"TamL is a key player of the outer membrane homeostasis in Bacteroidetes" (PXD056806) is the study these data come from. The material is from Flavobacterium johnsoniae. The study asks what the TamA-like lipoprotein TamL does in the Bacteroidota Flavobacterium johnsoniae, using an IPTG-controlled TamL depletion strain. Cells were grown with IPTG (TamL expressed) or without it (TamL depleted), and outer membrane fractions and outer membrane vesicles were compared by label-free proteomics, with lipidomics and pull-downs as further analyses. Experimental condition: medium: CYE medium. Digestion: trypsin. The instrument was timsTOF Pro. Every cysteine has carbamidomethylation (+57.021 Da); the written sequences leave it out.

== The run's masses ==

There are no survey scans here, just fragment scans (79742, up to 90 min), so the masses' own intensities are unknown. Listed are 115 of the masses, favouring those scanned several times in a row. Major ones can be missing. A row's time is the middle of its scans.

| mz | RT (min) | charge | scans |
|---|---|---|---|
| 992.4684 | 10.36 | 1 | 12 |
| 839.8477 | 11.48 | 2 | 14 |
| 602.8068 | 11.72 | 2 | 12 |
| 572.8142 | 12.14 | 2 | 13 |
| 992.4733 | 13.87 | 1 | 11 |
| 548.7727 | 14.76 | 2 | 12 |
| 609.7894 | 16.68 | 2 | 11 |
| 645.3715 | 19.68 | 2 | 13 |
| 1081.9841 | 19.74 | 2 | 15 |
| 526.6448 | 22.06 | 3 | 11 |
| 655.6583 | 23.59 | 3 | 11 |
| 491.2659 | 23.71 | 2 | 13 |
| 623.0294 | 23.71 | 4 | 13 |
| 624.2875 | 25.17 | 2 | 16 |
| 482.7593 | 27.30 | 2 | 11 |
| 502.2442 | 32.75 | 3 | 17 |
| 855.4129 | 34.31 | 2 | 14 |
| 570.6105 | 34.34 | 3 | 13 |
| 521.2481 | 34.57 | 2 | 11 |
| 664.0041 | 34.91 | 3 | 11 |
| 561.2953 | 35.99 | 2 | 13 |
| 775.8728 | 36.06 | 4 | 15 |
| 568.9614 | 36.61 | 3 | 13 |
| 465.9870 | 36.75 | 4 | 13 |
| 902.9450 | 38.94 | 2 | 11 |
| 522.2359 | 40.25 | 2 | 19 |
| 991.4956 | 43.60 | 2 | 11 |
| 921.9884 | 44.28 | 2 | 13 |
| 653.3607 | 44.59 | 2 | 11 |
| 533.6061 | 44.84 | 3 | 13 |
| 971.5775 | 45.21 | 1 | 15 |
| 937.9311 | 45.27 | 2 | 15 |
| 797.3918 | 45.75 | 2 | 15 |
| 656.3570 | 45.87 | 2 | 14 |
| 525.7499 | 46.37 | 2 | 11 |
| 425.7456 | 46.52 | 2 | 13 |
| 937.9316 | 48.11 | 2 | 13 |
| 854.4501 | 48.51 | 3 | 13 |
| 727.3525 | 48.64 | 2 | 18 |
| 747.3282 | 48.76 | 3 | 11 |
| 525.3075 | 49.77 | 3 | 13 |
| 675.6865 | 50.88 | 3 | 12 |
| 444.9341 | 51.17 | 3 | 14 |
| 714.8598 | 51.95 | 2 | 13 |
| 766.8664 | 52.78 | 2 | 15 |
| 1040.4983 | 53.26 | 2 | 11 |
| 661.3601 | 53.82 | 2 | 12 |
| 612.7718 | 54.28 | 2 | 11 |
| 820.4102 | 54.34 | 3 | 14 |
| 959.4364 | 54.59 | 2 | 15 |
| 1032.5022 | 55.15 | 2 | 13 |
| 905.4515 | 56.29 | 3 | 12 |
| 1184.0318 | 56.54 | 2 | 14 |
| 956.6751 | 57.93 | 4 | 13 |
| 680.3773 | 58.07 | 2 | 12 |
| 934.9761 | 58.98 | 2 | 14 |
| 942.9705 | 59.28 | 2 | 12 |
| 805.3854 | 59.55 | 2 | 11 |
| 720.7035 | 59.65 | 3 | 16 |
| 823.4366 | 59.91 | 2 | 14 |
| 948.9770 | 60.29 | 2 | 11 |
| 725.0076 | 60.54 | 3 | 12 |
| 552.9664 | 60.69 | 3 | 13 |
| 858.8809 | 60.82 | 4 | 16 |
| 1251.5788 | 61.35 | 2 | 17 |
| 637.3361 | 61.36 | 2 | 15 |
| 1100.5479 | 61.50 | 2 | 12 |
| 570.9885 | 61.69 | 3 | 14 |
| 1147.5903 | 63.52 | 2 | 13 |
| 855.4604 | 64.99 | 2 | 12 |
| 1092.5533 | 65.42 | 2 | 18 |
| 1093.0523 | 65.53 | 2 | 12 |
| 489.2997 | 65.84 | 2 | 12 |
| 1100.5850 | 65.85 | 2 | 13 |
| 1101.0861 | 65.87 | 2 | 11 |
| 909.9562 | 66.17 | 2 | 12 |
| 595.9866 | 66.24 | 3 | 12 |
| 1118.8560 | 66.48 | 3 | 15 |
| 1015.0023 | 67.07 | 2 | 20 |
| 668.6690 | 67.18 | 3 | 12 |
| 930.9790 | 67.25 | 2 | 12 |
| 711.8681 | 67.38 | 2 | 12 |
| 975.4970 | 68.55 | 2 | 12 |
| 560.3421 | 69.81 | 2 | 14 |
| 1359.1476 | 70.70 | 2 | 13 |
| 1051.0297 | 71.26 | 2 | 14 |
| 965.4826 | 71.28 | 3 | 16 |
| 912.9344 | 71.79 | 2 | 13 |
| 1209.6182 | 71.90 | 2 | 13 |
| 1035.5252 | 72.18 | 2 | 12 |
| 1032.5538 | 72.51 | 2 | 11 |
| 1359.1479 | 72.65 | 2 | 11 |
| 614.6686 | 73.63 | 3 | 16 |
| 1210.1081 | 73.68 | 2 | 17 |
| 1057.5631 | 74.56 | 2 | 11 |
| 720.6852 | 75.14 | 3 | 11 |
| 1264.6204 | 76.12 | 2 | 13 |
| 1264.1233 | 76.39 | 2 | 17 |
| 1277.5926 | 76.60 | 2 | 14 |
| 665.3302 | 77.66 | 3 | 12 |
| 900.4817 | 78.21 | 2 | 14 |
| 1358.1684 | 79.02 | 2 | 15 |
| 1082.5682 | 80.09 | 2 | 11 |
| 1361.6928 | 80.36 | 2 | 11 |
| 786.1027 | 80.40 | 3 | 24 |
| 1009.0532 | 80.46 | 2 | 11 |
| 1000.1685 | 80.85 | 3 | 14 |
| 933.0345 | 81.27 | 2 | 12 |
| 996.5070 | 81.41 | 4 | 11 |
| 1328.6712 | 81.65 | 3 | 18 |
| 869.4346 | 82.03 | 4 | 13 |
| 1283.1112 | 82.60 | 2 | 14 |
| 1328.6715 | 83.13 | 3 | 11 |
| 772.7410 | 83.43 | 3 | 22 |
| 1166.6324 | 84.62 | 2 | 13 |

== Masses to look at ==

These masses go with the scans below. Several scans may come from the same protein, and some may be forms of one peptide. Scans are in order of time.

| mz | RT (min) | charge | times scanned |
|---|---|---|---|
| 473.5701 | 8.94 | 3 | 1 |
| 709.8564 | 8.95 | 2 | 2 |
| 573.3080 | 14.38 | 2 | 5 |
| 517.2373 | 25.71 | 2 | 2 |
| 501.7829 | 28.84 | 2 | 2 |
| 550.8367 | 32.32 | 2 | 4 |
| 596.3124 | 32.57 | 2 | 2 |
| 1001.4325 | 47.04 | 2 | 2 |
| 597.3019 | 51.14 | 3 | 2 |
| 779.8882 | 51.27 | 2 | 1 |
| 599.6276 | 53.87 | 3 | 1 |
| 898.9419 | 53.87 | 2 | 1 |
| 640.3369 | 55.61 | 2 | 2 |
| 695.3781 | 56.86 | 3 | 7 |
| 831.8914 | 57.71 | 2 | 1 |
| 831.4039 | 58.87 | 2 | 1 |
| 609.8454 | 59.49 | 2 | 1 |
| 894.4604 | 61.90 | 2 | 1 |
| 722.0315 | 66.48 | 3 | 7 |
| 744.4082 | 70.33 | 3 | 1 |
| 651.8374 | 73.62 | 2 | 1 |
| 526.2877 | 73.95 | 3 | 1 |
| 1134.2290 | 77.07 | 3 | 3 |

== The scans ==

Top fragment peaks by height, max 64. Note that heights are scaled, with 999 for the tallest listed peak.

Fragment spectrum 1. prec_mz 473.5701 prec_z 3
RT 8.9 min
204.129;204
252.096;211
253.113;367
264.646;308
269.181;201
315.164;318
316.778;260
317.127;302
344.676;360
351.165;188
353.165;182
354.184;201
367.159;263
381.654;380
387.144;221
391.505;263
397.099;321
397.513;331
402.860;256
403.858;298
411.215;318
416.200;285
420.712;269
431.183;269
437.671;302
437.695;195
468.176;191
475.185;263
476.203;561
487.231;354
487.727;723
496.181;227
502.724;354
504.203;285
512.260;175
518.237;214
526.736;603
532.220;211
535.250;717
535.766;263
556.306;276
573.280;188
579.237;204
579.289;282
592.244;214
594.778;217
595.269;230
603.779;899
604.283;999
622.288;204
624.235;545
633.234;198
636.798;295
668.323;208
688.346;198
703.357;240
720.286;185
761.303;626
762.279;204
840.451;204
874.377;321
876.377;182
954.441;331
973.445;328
Fragment annotation: y6 (703.36) | y7^2+ (420.71) | y9^2+ (535.25) | y10^2+ (603.78) | b5 (579.29) | b8 (973.45) | b8^2+ (487.23) | b11^2+ (636.80) | y3-H2O (315.16) | y5-H2O (556.31) | y9-NH3^2+ (526.74) | y10-H2O^2+ (594.78) | y10-NH3^2+ (595.27) | internal-DNHE (496.18) | y10^2+ isotope (604.28)
Matches: {"LVHDNHEQIEGK": "99%"}
From: PhnA protein-like protein (Fjoh_4456, A5FBG1)

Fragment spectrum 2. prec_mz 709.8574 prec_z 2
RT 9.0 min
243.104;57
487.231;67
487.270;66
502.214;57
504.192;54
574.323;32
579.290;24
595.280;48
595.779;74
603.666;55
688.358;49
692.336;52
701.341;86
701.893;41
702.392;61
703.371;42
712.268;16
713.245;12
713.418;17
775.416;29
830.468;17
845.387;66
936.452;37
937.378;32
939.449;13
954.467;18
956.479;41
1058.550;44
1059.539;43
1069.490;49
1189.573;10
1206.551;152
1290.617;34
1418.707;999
The same neutral mass as scan 1, at another charge and at about the same time. Recurring here: that scan's b5, b8^2+ and y6.
Fragment annotation: y5 (574.32) | y6 (703.37) | y8 (954.47) | y9 (1069.49) | y10 (1206.55) | b5 (579.29) | b7 (845.39) | b8^2+ (487.23) | y8-H2O (936.45) | precursor-NH3^2+ (701.34) | precursor (1418.71)
Matches: {"LVHDNHEQIEGK": "99%"}
From: PhnA protein-like protein (Fjoh_4456, A5FBG1)

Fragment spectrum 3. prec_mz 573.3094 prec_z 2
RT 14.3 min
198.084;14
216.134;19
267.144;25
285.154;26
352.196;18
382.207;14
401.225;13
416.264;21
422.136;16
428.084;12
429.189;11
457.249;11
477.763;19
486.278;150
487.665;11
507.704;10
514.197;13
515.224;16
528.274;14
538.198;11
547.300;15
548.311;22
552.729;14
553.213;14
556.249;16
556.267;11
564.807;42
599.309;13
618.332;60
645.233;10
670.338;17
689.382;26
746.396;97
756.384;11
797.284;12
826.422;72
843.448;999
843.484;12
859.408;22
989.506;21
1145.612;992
Fragment annotation: y3 (416.26) | y4 (547.30) | y5 (618.33) | y6 (689.38) | y7 (746.40) | y8 (843.45) | y9^2+ (486.28) | b5 (457.25) | b6 (528.27) | b7 (599.31) | y8-NH3 (826.42) | y9-NH3^2+ (477.76) | b3-H2O (285.15) | b4-H2O (382.21) | precursor (1145.61) | internal-SK (216.13)
Matches: {"SSKPGAAMQIR": "99%"}
From: SusC-like TonB-dependent receptor (Fjoh_3882, A5FD25)

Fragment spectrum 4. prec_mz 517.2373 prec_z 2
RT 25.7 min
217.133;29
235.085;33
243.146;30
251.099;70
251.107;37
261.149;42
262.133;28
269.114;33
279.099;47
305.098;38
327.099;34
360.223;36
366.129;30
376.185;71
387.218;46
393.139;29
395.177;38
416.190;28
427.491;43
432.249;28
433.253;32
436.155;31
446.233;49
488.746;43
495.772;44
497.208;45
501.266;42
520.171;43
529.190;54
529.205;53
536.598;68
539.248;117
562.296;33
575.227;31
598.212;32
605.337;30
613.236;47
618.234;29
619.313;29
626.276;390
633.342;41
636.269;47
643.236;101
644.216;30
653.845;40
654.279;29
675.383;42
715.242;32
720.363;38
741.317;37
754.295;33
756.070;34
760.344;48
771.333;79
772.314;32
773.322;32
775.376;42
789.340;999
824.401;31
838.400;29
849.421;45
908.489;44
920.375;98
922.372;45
Fragment annotation: y3 (376.19) | y4 (539.25) | y5 (626.28) | y6 (789.34) | y6^2+ (395.18) | y7 (920.38) | b6 (773.32) | y2-H2O (243.15) | y6-H2O (771.33) | y6-NH3 (772.31) | a2 (217.13) | internal-YD (279.10) | internal-SYD (366.13) | internal-YDN (393.14)
Matches: {"LMYSYDNK": "99%"}
From: SusC-like TonB-dependent receptor (Fjoh_3882, A5FD25)

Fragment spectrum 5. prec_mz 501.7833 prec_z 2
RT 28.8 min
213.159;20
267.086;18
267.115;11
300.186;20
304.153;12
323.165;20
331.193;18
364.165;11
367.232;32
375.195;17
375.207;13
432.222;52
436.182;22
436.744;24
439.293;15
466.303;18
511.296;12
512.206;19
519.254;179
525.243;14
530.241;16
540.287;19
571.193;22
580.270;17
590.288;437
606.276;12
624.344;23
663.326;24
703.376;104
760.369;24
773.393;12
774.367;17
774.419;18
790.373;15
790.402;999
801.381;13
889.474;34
Fragment annotation: y3 (375.20) | y4 (432.22) | y5 (519.25) | y6 (590.29) | y7 (703.38) | y8 (790.40) | y9 (889.47) | b2 (213.16) | b3 (300.19) | y8-NH3 (773.39) | b5-H2O (466.30)
Matches: {"LVSLASGAER": "99%"}
From: SusC-like TonB-dependent receptor (Fjoh_3882, A5FD25)

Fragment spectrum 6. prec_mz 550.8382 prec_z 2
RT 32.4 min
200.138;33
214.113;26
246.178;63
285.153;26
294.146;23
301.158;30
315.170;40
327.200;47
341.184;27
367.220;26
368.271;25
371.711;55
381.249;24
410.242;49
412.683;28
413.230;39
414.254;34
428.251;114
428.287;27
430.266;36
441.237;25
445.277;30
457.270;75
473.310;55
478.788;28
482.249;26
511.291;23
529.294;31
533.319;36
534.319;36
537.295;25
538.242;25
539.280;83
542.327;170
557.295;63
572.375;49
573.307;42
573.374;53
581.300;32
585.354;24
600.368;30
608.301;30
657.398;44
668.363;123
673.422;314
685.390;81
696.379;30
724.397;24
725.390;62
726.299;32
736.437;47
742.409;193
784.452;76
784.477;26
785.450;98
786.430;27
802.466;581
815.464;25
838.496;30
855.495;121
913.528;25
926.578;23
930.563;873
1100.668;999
Fragment annotation: y2 (246.18) | y4 (473.31) | y5 (572.38) | y6 (673.42) | y7 (802.47) | y8 (930.56) | b4 (428.25) | b5 (529.29) | b7 (742.41) | b7^2+ (371.71) | b8 (855.50) | y7-H2O (784.45) | y7-NH3 (785.45) | y8-NH3 (913.53) | y8-NH3^2+ (457.27) | b4-H2O (410.24) | b5-H2O (511.29) | b7-H2O (724.40) | b7-NH3 (725.39) | precursor-NH3^2+ (542.33) | precursor (1100.67)
Matches: {"GIKETVNLVK": "99%"}
From: SusC-like TonB-dependent receptor (Fjoh_3882, A5FD25)

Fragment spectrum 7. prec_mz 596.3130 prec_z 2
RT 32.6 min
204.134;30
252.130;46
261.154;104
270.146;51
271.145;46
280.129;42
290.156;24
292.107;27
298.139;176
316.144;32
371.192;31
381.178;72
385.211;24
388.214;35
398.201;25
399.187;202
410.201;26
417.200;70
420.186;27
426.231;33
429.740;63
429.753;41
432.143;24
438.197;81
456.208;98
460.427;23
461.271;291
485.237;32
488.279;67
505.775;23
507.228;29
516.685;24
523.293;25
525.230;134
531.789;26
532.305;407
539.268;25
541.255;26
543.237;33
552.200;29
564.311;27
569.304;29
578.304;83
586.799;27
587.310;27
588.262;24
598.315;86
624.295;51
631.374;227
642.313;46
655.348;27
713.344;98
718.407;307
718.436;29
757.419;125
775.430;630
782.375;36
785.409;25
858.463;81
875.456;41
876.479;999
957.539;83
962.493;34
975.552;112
Fragment annotation: y2 (204.13) | y3 (261.15) | y5 (461.27) | y6 (532.31) | y7 (631.37) | y8 (718.41) | y9 (775.43) | y9^2+ (388.21) | y10 (876.48) | y11 (975.55) | y11^2+ (488.28) | y12^2+ (531.79) | b4 (417.20) | y9-H2O (757.42) | y10-H2O (858.46) | y10-H2O^2+ (429.74) | y11-H2O (957.54) | b3-H2O (298.14) | b4-H2O (399.19) | b5-H2O (456.21) | b6-H2O (543.24) | b7-H2O (642.31) | b8-H2O (713.34) | precursor-H2O^2+ (587.31)
Matches: {"ESVTGSVASIGGK": "99%"}
From: SusC-like TonB-dependent receptor (Fjoh_3882, A5FD25)

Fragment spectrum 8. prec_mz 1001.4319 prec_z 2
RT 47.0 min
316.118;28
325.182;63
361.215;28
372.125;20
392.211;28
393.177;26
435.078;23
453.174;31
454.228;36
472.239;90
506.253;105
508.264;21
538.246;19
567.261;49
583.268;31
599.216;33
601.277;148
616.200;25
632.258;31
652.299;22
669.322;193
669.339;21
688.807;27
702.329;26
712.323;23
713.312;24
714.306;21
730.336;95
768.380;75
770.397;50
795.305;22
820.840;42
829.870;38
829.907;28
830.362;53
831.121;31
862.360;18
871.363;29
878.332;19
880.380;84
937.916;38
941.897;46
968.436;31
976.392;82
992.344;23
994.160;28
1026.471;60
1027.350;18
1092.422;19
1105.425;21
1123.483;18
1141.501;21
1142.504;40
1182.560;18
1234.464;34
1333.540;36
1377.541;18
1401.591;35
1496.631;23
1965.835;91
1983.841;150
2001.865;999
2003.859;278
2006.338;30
Fragment annotation: y4 (392.21) | y5 (506.25) | y6 (669.32) | y7 (768.38) | y9 (1026.47) | y10 (1141.50) | y12 (1401.59) | y15^2+ (880.38) | b4 (472.24) | b5 (601.28) | b6 (730.34) | b8 (976.39) | b9 (1105.43) | b10 (1234.46) | b11 (1333.54) | b12 (1496.63) | y6-NH3 (652.30) | y10-H2O (1123.48) | y14-H2O^2+ (820.84) | y15-H2O^2+ (871.36) | b4-H2O (454.23) | b5-H2O (583.27) | b6-H2O (712.32) | b6-NH3 (713.31) | a6 (702.33) | precursor (2001.87)
Matches: {"ELTQEEMDEEVYNSASK": "99%"}
From: Cobalt-zinc-cadmium resistance protein CzcA (SAMN05444388_104237, A0A1M5MNE7)

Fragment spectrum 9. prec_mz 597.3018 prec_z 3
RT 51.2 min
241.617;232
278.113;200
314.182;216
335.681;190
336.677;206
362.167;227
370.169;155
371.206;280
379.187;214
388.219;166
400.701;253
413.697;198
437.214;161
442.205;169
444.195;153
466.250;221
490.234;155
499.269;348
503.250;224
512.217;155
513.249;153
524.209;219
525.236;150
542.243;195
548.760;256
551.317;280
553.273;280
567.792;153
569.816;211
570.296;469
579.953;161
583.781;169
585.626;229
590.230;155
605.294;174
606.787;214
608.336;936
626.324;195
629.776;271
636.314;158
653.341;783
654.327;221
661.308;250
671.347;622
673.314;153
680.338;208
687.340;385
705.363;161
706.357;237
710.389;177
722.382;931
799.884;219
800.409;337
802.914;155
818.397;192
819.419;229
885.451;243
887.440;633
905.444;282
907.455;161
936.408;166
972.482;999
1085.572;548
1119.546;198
Fragment annotation: y5 (551.32) | y6 (608.34) | y7 (722.38) | y8 (885.45) | y9 (972.48) | y10 (1119.55) | b3 (371.21) | b4 (499.27) | b5 (570.30) | b6 (671.35) | b8 (905.44) | y7-NH3 (705.36) | b4-NH3^2+ (241.62) | b5-NH3 (553.27) | b6-H2O (653.34) | b6-NH3 (654.33) | b7-H2O (800.41) | b7-H2O^2+ (400.70) | b8-H2O (887.44) | internal-YN (278.11) | internal-NQQA (442.21) | internal-FSYN (512.22)
Matches: {"KNQQATFSYNGFSGIK": "99%"}
From: SusC-like TonB-dependent receptor (Fjoh_3882, A5FD25)

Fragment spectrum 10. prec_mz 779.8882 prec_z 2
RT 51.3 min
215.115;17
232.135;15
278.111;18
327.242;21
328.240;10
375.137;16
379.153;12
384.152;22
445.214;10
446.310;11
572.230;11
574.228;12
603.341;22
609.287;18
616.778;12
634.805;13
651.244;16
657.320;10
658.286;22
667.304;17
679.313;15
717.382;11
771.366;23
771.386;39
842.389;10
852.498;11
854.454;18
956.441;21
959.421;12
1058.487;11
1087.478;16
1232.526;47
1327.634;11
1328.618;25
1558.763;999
Fragment annotation: y6 (679.31) | y7 (842.39) | y8 (956.44) | y10 (1232.53) | y10^2+ (616.78) | b3 (327.24) | b5 (603.34) | b6 (717.38) | b11 (1327.63) | y2-NH3 (215.12) | precursor-NH3^2+ (771.37) | precursor (1558.76)
Matches: {"KVVFENYANFDGR": "90%"}
From: DUF805 domain-containing protein (Fjoh_0838, A5FLN8)

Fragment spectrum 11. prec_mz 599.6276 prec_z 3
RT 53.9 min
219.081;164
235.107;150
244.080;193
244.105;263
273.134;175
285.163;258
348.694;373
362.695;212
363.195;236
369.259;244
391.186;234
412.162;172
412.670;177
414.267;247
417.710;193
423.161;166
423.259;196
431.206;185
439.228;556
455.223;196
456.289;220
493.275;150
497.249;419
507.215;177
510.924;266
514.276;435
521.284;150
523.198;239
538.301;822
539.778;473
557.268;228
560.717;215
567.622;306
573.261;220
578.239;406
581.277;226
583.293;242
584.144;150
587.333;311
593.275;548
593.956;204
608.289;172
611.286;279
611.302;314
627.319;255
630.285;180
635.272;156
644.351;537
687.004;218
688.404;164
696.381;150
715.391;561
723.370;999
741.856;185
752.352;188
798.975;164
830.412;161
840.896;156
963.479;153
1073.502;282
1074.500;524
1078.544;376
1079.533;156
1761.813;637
Fragment annotation: y3 (439.23) | y4 (538.30) | y5^2+ (362.70) | b3 (369.26) | b4 (456.29) | b5 (587.33) | b6 (644.35) | b7 (715.39) | b8 (830.41) | b10 (1073.50) | b11^2+ (630.29) | y6-H2O^2+ (417.71) | b5-H2O^2+ (285.16) | b6-NH3 (627.32) | b13-H2O^2+ (752.35) | precursor-NH3^3+ (593.96)
Matches: {"RIVSMGADDQWVYTR": "99%"}
From: SusC-like TonB-dependent receptor (Fjoh_3882, A5FD25)

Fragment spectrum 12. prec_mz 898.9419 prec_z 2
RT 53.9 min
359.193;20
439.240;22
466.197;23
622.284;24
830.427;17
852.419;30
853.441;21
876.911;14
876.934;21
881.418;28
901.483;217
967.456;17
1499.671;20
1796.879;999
Fragment annotation: y6 (852.42) | y7 (967.46) | b8 (830.43) | precursor (1796.88)
Matches: {"RIVSMGADDQWVYTR": "60%", "none of these": "40%"}
From: SusC-like TonB-dependent receptor (Fjoh_3882, A5FD25), if the peptide is right

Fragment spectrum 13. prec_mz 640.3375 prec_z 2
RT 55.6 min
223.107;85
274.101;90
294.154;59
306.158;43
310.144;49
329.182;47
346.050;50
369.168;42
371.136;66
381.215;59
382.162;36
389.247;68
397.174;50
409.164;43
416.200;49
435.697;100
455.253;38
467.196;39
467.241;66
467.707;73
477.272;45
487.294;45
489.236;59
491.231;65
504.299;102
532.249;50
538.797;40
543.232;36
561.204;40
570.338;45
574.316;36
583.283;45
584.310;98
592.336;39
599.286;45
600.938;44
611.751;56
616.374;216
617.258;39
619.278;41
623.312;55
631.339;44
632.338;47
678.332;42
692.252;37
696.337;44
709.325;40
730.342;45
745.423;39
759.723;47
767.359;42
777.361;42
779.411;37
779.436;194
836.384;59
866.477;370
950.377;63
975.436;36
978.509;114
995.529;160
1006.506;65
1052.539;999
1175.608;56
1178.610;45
Fragment annotation: y3 (389.25) | y5 (616.37) | y6 (779.44) | y7 (866.48) | y8 (995.53) | y9 (1052.54) | y6-H2O^2+ (381.22) | y8-NH3 (978.51) | y10-H2O^2+ (574.32) | b4-NH3 (397.17) | precursor-H2O^2+ (631.34) | internal-GES (274.10) | internal-NLT (329.18)
Matches: {"NLGESYINLTR": "99%"}
From: SusC-like TonB-dependent receptor (Fjoh_3882, A5FD25)

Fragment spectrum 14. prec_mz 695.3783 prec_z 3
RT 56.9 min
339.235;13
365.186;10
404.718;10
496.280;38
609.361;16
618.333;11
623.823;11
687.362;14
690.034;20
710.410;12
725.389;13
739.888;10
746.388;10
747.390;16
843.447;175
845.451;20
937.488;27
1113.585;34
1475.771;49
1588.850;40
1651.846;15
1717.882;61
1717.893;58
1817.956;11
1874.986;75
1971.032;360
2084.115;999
Relative to scan 3, the neutral mass is about 938.51 Da heavier. Recurring here: that scan's y5, y7 and y8.
Fragment annotation: y5 (618.33) | y7 (746.39) | y8 (843.45) | y12^2+ (623.82) | y14 (1475.77) | y15 (1588.85) | y16 (1717.89) | y18^2+ (937.49) | y19 (1971.03) | b5 (496.28) | b6 (609.36) | b7 (710.41) | b11 (1113.59) | y7-NH3^2+ (365.19) | b15-NH3^2+ (725.39) | b17-NH3 (1651.85) | precursor (2084.12)
Matches: {"LPGVELTQTSSKPGAAMQIR": "99%"}
From: SusC-like TonB-dependent receptor (Fjoh_3882, A5FD25)

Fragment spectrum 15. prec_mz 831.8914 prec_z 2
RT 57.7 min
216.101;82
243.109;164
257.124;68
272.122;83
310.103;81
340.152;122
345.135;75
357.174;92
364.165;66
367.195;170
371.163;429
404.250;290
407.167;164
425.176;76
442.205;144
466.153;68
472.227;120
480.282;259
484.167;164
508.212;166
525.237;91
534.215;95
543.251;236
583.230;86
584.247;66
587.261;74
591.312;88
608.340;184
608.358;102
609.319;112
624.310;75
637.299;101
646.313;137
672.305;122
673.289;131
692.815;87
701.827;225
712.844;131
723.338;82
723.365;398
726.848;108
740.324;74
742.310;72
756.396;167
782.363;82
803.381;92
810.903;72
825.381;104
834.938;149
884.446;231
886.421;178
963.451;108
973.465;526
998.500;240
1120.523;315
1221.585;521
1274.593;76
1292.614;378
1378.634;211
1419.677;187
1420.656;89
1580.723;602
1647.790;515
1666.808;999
Fragment annotation: y4 (404.25) | y6 (608.34) | y7 (723.37) | y8 (886.42) | y9 (973.47) | y10 (1120.52) | y11 (1221.59) | y12 (1292.61) | y13 (1420.66) | b2 (243.11) | b3 (371.16) | b4 (442.21) | b5 (543.25) | y6-NH3 (591.31) | y12-H2O (1274.59) | y13-H2O^2+ (701.83) | b4-NH3 (425.18) | b5-H2O (525.24) | b6-H2O (672.31) | b6-NH3 (673.29) | internal-QQ (257.12)
Matches: {"NQQATFSYN(+0.98)GFSGIK": "98%"}
From: SusC-like TonB-dependent receptor (Fjoh_3882, A5FD25)

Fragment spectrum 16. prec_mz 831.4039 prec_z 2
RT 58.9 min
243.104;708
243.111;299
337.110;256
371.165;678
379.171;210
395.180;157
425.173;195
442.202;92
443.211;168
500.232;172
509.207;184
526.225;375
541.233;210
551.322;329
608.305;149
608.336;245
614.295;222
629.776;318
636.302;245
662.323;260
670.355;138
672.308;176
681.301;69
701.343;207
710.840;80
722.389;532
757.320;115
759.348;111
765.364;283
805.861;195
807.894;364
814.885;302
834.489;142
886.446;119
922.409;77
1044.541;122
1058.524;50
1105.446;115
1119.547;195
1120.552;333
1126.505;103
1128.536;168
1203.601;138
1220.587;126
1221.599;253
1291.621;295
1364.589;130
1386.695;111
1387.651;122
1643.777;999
Compared with scan 15, this peptide measures about 0.97 Da lighter. Recurring here: scan 15's b2, b3, b4 and y6. Moved by the same mass: that scan's y7 to 722.39, y10 to 1119.55, y11 to 1220.59, y12 to 1291.62.
Fragment annotation: y5 (551.32) | y6 (608.34) | y7 (722.39) | y10 (1119.55) | y11 (1220.59) | y12 (1291.62) | b2 (243.11) | b3 (371.17) | b4 (442.20) | y13-H2O^2+ (701.34) | y14-H2O^2+ (765.36) | b4-NH3 (425.17) | b5-NH3 (526.23) | b6-H2O (672.31) | b7-H2O (759.35) | b8-H2O (922.41)
Matches: {"NQQATFSYNGFSGIK": "99%"}
From: SusC-like TonB-dependent receptor (Fjoh_3882, A5FD25)

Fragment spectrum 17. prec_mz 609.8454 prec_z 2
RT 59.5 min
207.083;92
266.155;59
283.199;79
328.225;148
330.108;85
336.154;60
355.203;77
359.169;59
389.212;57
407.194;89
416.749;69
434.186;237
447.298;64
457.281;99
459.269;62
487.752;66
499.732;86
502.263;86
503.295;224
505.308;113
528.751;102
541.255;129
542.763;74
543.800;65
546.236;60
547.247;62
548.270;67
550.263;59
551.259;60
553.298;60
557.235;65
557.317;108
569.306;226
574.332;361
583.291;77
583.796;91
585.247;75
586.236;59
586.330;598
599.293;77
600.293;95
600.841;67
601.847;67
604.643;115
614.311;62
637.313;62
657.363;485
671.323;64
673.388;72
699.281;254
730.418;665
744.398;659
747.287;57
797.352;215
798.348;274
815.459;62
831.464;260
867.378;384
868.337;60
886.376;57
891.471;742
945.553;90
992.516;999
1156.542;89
Fragment annotation: y5 (586.33) | y6 (657.36) | y7 (744.40) | y8 (891.47) | y9 (992.52) | y10^2+ (553.30) | b3 (328.23) | b7 (730.42) | y3-NH3 (359.17) | y5-NH3 (569.31) | y9-H2O^2+ (487.75) | b4-H2O (457.28) | precursor-H2O^2+ (600.84) | internal-TFS (336.15) | internal-TFSA (407.19)
Matches: {"IITFSAPISNR": "99%"}
From: Putative tail fiber protein gp53-like C-terminal domain-containing protein (Fjoh_2057, A5FI81)
Another precursor seems to contribute: HNFGENVSLTGVAGGTIR, charge 3, m/z 610.31; its peaks: y5 (503.30) | y6 (574.33) | b6 (699.28) | b7 (798.35) | y9 (831.46) | b11 (1156.54)

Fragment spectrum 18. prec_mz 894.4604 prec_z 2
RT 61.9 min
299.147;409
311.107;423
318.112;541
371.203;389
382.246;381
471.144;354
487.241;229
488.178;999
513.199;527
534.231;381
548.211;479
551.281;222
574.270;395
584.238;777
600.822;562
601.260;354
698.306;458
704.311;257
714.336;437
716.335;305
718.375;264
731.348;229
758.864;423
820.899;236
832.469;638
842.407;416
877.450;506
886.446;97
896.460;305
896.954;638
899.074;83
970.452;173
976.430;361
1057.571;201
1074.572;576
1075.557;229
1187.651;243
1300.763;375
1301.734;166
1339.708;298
Fragment annotation: y8 (832.47) | y10 (1074.57) | y11 (1187.65) | y12 (1300.76) | b5 (488.18) | b6 (601.26) | b7 (714.34) | b8 (842.41) | y10-NH3 (1057.57) | b5-NH3 (471.14) | b6-NH3 (584.24)
Matches: {"DSNGNILQNGDTVTLVK": "90%"}
From: PhnA protein-like protein (Fjoh_4456, A5FBG1)

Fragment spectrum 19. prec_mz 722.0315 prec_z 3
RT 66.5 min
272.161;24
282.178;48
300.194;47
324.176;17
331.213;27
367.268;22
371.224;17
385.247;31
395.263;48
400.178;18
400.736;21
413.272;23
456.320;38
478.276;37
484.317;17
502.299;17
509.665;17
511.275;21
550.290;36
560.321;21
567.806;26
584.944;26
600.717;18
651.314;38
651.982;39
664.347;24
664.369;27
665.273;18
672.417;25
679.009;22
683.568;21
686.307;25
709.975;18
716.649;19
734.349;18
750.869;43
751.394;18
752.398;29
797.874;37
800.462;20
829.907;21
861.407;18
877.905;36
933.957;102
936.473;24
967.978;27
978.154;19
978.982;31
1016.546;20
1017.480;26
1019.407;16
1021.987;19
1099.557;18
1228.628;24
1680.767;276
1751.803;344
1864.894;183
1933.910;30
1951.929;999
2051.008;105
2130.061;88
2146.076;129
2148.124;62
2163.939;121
Against scan 5, the neutral mass is about 1161.52 Da heavier. Recurring here: scan 5's b3. Moved by the same mass: that scan's y5 to 1680.77 (y15 here), y6 to 1751.80 (y16 here), y7 to 1864.89 (y17 here), y8 to 1951.93 (y18 here), y9 to 2051.01 (y19 here).
Fragment annotation: y3 (331.21) | y4 (478.28) | y5 (664.35) | y6 (751.39) | y8 (936.47) | y15 (1680.77) | y16 (1751.80) | y17 (1864.89) | y18 (1951.93) | y18^3+ (651.31) | y19 (2051.01) | b3 (300.19) | b4 (413.27) | b5 (484.32) | b11 (1099.56) | b11^2+ (550.29) | b12 (1228.63) | b15^2+ (750.87) | y6-NH3 (734.35) | y18-H2O (1933.91) | y19-NH3^2+ (1017.48) | b3-H2O (282.18) | b4-H2O (395.26) | a5 (456.32) | internal-SLA (272.16)
Matches: {"LVSLASGAERDEANSWFVGR": "99%"}
From: SusC-like TonB-dependent receptor (Fjoh_3882, A5FD25)

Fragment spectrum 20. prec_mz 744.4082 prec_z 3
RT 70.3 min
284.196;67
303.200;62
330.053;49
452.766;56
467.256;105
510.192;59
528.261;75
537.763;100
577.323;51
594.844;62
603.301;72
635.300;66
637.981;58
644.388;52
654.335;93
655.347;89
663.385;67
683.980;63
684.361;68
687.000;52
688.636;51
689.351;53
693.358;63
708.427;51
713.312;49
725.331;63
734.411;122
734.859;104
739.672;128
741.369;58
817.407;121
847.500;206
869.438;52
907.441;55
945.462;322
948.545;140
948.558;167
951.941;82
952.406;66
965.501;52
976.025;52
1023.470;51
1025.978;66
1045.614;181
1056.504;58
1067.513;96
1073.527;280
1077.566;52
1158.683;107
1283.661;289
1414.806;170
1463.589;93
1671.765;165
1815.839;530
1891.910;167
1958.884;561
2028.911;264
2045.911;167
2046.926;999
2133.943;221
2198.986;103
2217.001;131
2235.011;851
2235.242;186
Fragment annotation: y3 (303.20) | y6 (654.34) | y7 (817.41) | y8 (945.46) | y9 (1073.53) | y11 (1283.66) | b3 (284.20) | b6 (663.39) | b7 (734.41) | b8 (847.50) | b9 (948.55) | b10 (1045.61) | b11 (1158.68) | b13 (1414.81) | y9-NH3 (1056.50) | y9-H2O^2+ (528.26) | y17-H2O^2+ (965.50)
Matches: {"AVLLEHAITPIQQYSYTVGK": "99%"}
From: OST-HTH/LOTUS domain-containing protein (SAMN05444388_105156, A0A1M7BPV6)

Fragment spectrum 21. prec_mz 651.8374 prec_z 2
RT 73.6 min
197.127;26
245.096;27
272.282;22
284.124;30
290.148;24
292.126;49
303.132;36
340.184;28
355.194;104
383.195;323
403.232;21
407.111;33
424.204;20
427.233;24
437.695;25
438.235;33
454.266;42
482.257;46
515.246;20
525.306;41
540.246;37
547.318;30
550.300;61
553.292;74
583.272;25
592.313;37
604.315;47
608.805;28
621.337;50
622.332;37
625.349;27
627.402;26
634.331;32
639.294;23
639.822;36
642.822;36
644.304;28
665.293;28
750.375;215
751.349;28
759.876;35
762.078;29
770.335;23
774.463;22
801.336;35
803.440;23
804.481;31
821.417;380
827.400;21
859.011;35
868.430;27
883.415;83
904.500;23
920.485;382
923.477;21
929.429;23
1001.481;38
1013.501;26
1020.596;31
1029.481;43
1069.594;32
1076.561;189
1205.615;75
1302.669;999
Fragment annotation: y2 (290.15) | y3 (403.23) | y4 (550.30) | y5 (621.34) | y6 (750.38) | y7 (821.42) | y8 (920.49) | y10 (1076.56) | y11 (1205.62) | b3 (284.12) | b4 (383.20) | b5 (482.26) | b6 (553.29) | y5-NH3 (604.32) | a5 (454.27) | a6 (525.31) | precursor (1302.67)
Matches: {"PEGVVAEAFIDR": "99%"}
From: Cobalt-zinc-cadmium resistance protein CzcA (SAMN05444388_104237, A0A1M5MNE7)

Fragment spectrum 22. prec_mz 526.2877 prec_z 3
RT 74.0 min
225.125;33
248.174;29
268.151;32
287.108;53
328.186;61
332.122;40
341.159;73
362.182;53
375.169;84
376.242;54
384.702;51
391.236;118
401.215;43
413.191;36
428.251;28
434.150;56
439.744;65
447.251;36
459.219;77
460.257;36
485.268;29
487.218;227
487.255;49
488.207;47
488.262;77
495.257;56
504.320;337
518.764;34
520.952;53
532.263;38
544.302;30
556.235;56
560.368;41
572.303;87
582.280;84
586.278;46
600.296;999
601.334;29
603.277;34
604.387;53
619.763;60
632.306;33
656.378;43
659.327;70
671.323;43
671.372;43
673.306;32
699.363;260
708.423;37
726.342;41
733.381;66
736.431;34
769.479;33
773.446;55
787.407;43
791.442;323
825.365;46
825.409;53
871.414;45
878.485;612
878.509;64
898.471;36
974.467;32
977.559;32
Fragment annotation: y3 (391.24) | y4 (504.32) | y7 (791.44) | y8 (878.49) | y8^2+ (439.74) | y9 (977.56) | b5 (487.22) | b6 (600.30) | b7 (699.36) | b10 (974.47) | b13^2+ (659.33) | y11-H2O^2+ (601.33) | b6-H2O (582.28) | b8-H2O^2+ (384.70) | b9-H2O (825.41) | a5 (459.22) | a6 (572.30) | a7 (671.37) | internal-VSGM (375.17) | internal-KGEI (428.25)
Matches: {"DGKGEIVSGMVLMLK": "99%"}
From: Cobalt-zinc-cadmium resistance protein CzcA (SAMN05444388_104237, A0A1M5MNE7)

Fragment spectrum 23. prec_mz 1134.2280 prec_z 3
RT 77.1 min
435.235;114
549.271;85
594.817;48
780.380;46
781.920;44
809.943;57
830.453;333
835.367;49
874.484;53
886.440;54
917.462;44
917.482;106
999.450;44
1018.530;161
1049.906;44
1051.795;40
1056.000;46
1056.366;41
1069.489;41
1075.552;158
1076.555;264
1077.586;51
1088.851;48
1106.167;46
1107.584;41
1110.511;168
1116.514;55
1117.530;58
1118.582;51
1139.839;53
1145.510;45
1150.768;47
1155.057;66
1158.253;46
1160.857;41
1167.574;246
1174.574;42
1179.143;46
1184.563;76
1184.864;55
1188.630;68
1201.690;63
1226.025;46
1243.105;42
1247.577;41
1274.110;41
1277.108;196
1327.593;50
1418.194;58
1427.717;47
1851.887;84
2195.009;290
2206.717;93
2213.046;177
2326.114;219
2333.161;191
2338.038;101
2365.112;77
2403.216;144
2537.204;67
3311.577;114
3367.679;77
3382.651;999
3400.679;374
Fragment annotation: y3 (435.24) | y4 (549.27) | y7 (830.45) | y8 (917.48) | y9 (1018.53) | y10 (1075.55) | y11 (1188.63) | y11^2+ (594.82) | y24 (2403.22) | b10 (1069.49) | b22 (2213.05) | b23 (2326.11) | b22-H2O (2195.01) | b24-H2O (2365.11) | precursor (3400.68)
Matches: {"IGFTTNSNYAVTN(+0.98)GDNIGTGTILGTSPLANPYR": "50%", "IGFTTNSNYAVTNGDN(+0.98)IGTGTILGTSPLANPYR": "15%", "none of these": "35%"}
The peaks do not settle the modification site.
From: SusC-like TonB-dependent receptor (Fjoh_3882, A5FD25), if the peptide is right

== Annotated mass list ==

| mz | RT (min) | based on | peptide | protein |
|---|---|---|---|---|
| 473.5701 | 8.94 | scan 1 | LVHDNHEQIEGK | PhnA protein-like protein (A5FBG1) |
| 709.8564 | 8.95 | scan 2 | LVHDNHEQIEGK | PhnA protein-like protein (A5FBG1) |
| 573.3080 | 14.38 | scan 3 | SSKPGAAMQIR | SusC-like TonB-dependent receptor (A5FD25) |
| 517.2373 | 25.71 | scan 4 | LMYSYDNK | SusC-like TonB-dependent receptor (A5FD25) |
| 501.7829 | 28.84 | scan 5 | LVSLASGAER | SusC-like TonB-dependent receptor (A5FD25) |
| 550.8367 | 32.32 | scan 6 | GIKETVNLVK | SusC-like TonB-dependent receptor (A5FD25) |
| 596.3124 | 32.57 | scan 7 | ESVTGSVASIGGK | SusC-like TonB-dependent receptor (A5FD25) |
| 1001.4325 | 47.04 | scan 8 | ELTQEEMDEEVYNSASK | Cobalt-zinc-cadmium resistance protein CzcA (A0A1M5MNE7) |
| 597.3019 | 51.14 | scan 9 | KNQQATFSYNGFSGIK | SusC-like TonB-dependent receptor (A5FD25) |
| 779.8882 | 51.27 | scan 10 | KVVFENYANFDGR | DUF805 domain-containing protein (A5FLN8) |
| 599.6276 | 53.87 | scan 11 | RIVSMGADDQWVYTR | SusC-like TonB-dependent receptor (A5FD25) |
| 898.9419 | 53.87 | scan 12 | RIVSMGADDQWVYTR (uncertain) | SusC-like TonB-dependent receptor (A5FD25), if the peptide is right |
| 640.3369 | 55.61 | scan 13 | NLGESYINLTR | SusC-like TonB-dependent receptor (A5FD25) |
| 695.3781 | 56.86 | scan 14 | LPGVELTQTSSKPGAAMQIR | SusC-like TonB-dependent receptor (A5FD25) |
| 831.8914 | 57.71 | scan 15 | NQQATFSYN(+0.98)GFSGIK | SusC-like TonB-dependent receptor (A5FD25) |
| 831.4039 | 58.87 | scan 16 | NQQATFSYNGFSGIK | SusC-like TonB-dependent receptor (A5FD25) |
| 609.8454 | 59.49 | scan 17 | IITFSAPISNR | Putative tail fiber protein gp53-like C-terminal domain-containing protein (A5FI81) |
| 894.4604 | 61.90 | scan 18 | DSNGNILQNGDTVTLVK | PhnA protein-like protein (A5FBG1) |
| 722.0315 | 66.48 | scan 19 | LVSLASGAERDEANSWFVGR | SusC-like TonB-dependent receptor (A5FD25) |
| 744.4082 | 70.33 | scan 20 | AVLLEHAITPIQQYSYTVGK | OST-HTH/LOTUS domain-containing protein (A0A1M7BPV6) |
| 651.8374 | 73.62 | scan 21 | PEGVVAEAFIDR | Cobalt-zinc-cadmium resistance protein CzcA (A0A1M5MNE7) |
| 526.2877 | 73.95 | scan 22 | DGKGEIVSGMVLMLK | Cobalt-zinc-cadmium resistance protein CzcA (A0A1M5MNE7) |
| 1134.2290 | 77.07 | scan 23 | IGFTTNSNYAVTN(+0.98)GDNIGTGTILGTSPLANPYR (uncertain) | SusC-like TonB-dependent receptor (A5FD25), if the peptide is right |

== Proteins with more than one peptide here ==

- Scans 1, 2 and 18: 2 peptides of PhnA protein-like protein (Fjoh_4456, A5FBG1). These scans cover residues 128-144 and 166-177 of its 192 residues.
- Scans 3, 4, 5, 6, 7, 9, 11, 13, 14, 15, 16 and 19: 11 peptides of SusC-like TonB-dependent receptor (Fjoh_3882, A5FD25). These scans cover residues 123-135, 153-172, 239-254, 394-408, 413-423, 566-573, 614-623 and 762-781 of its 1030 residues. Scans 12 and 23 may belong here too.
- Scans 8, 21 and 22: 3 peptides of Cobalt-zinc-cadmium resistance protein CzcA (SAMN05444388_104237, A0A1M5MNE7). These scans cover residues 282-296, 319-330 and 427-443 of its 1039 residues.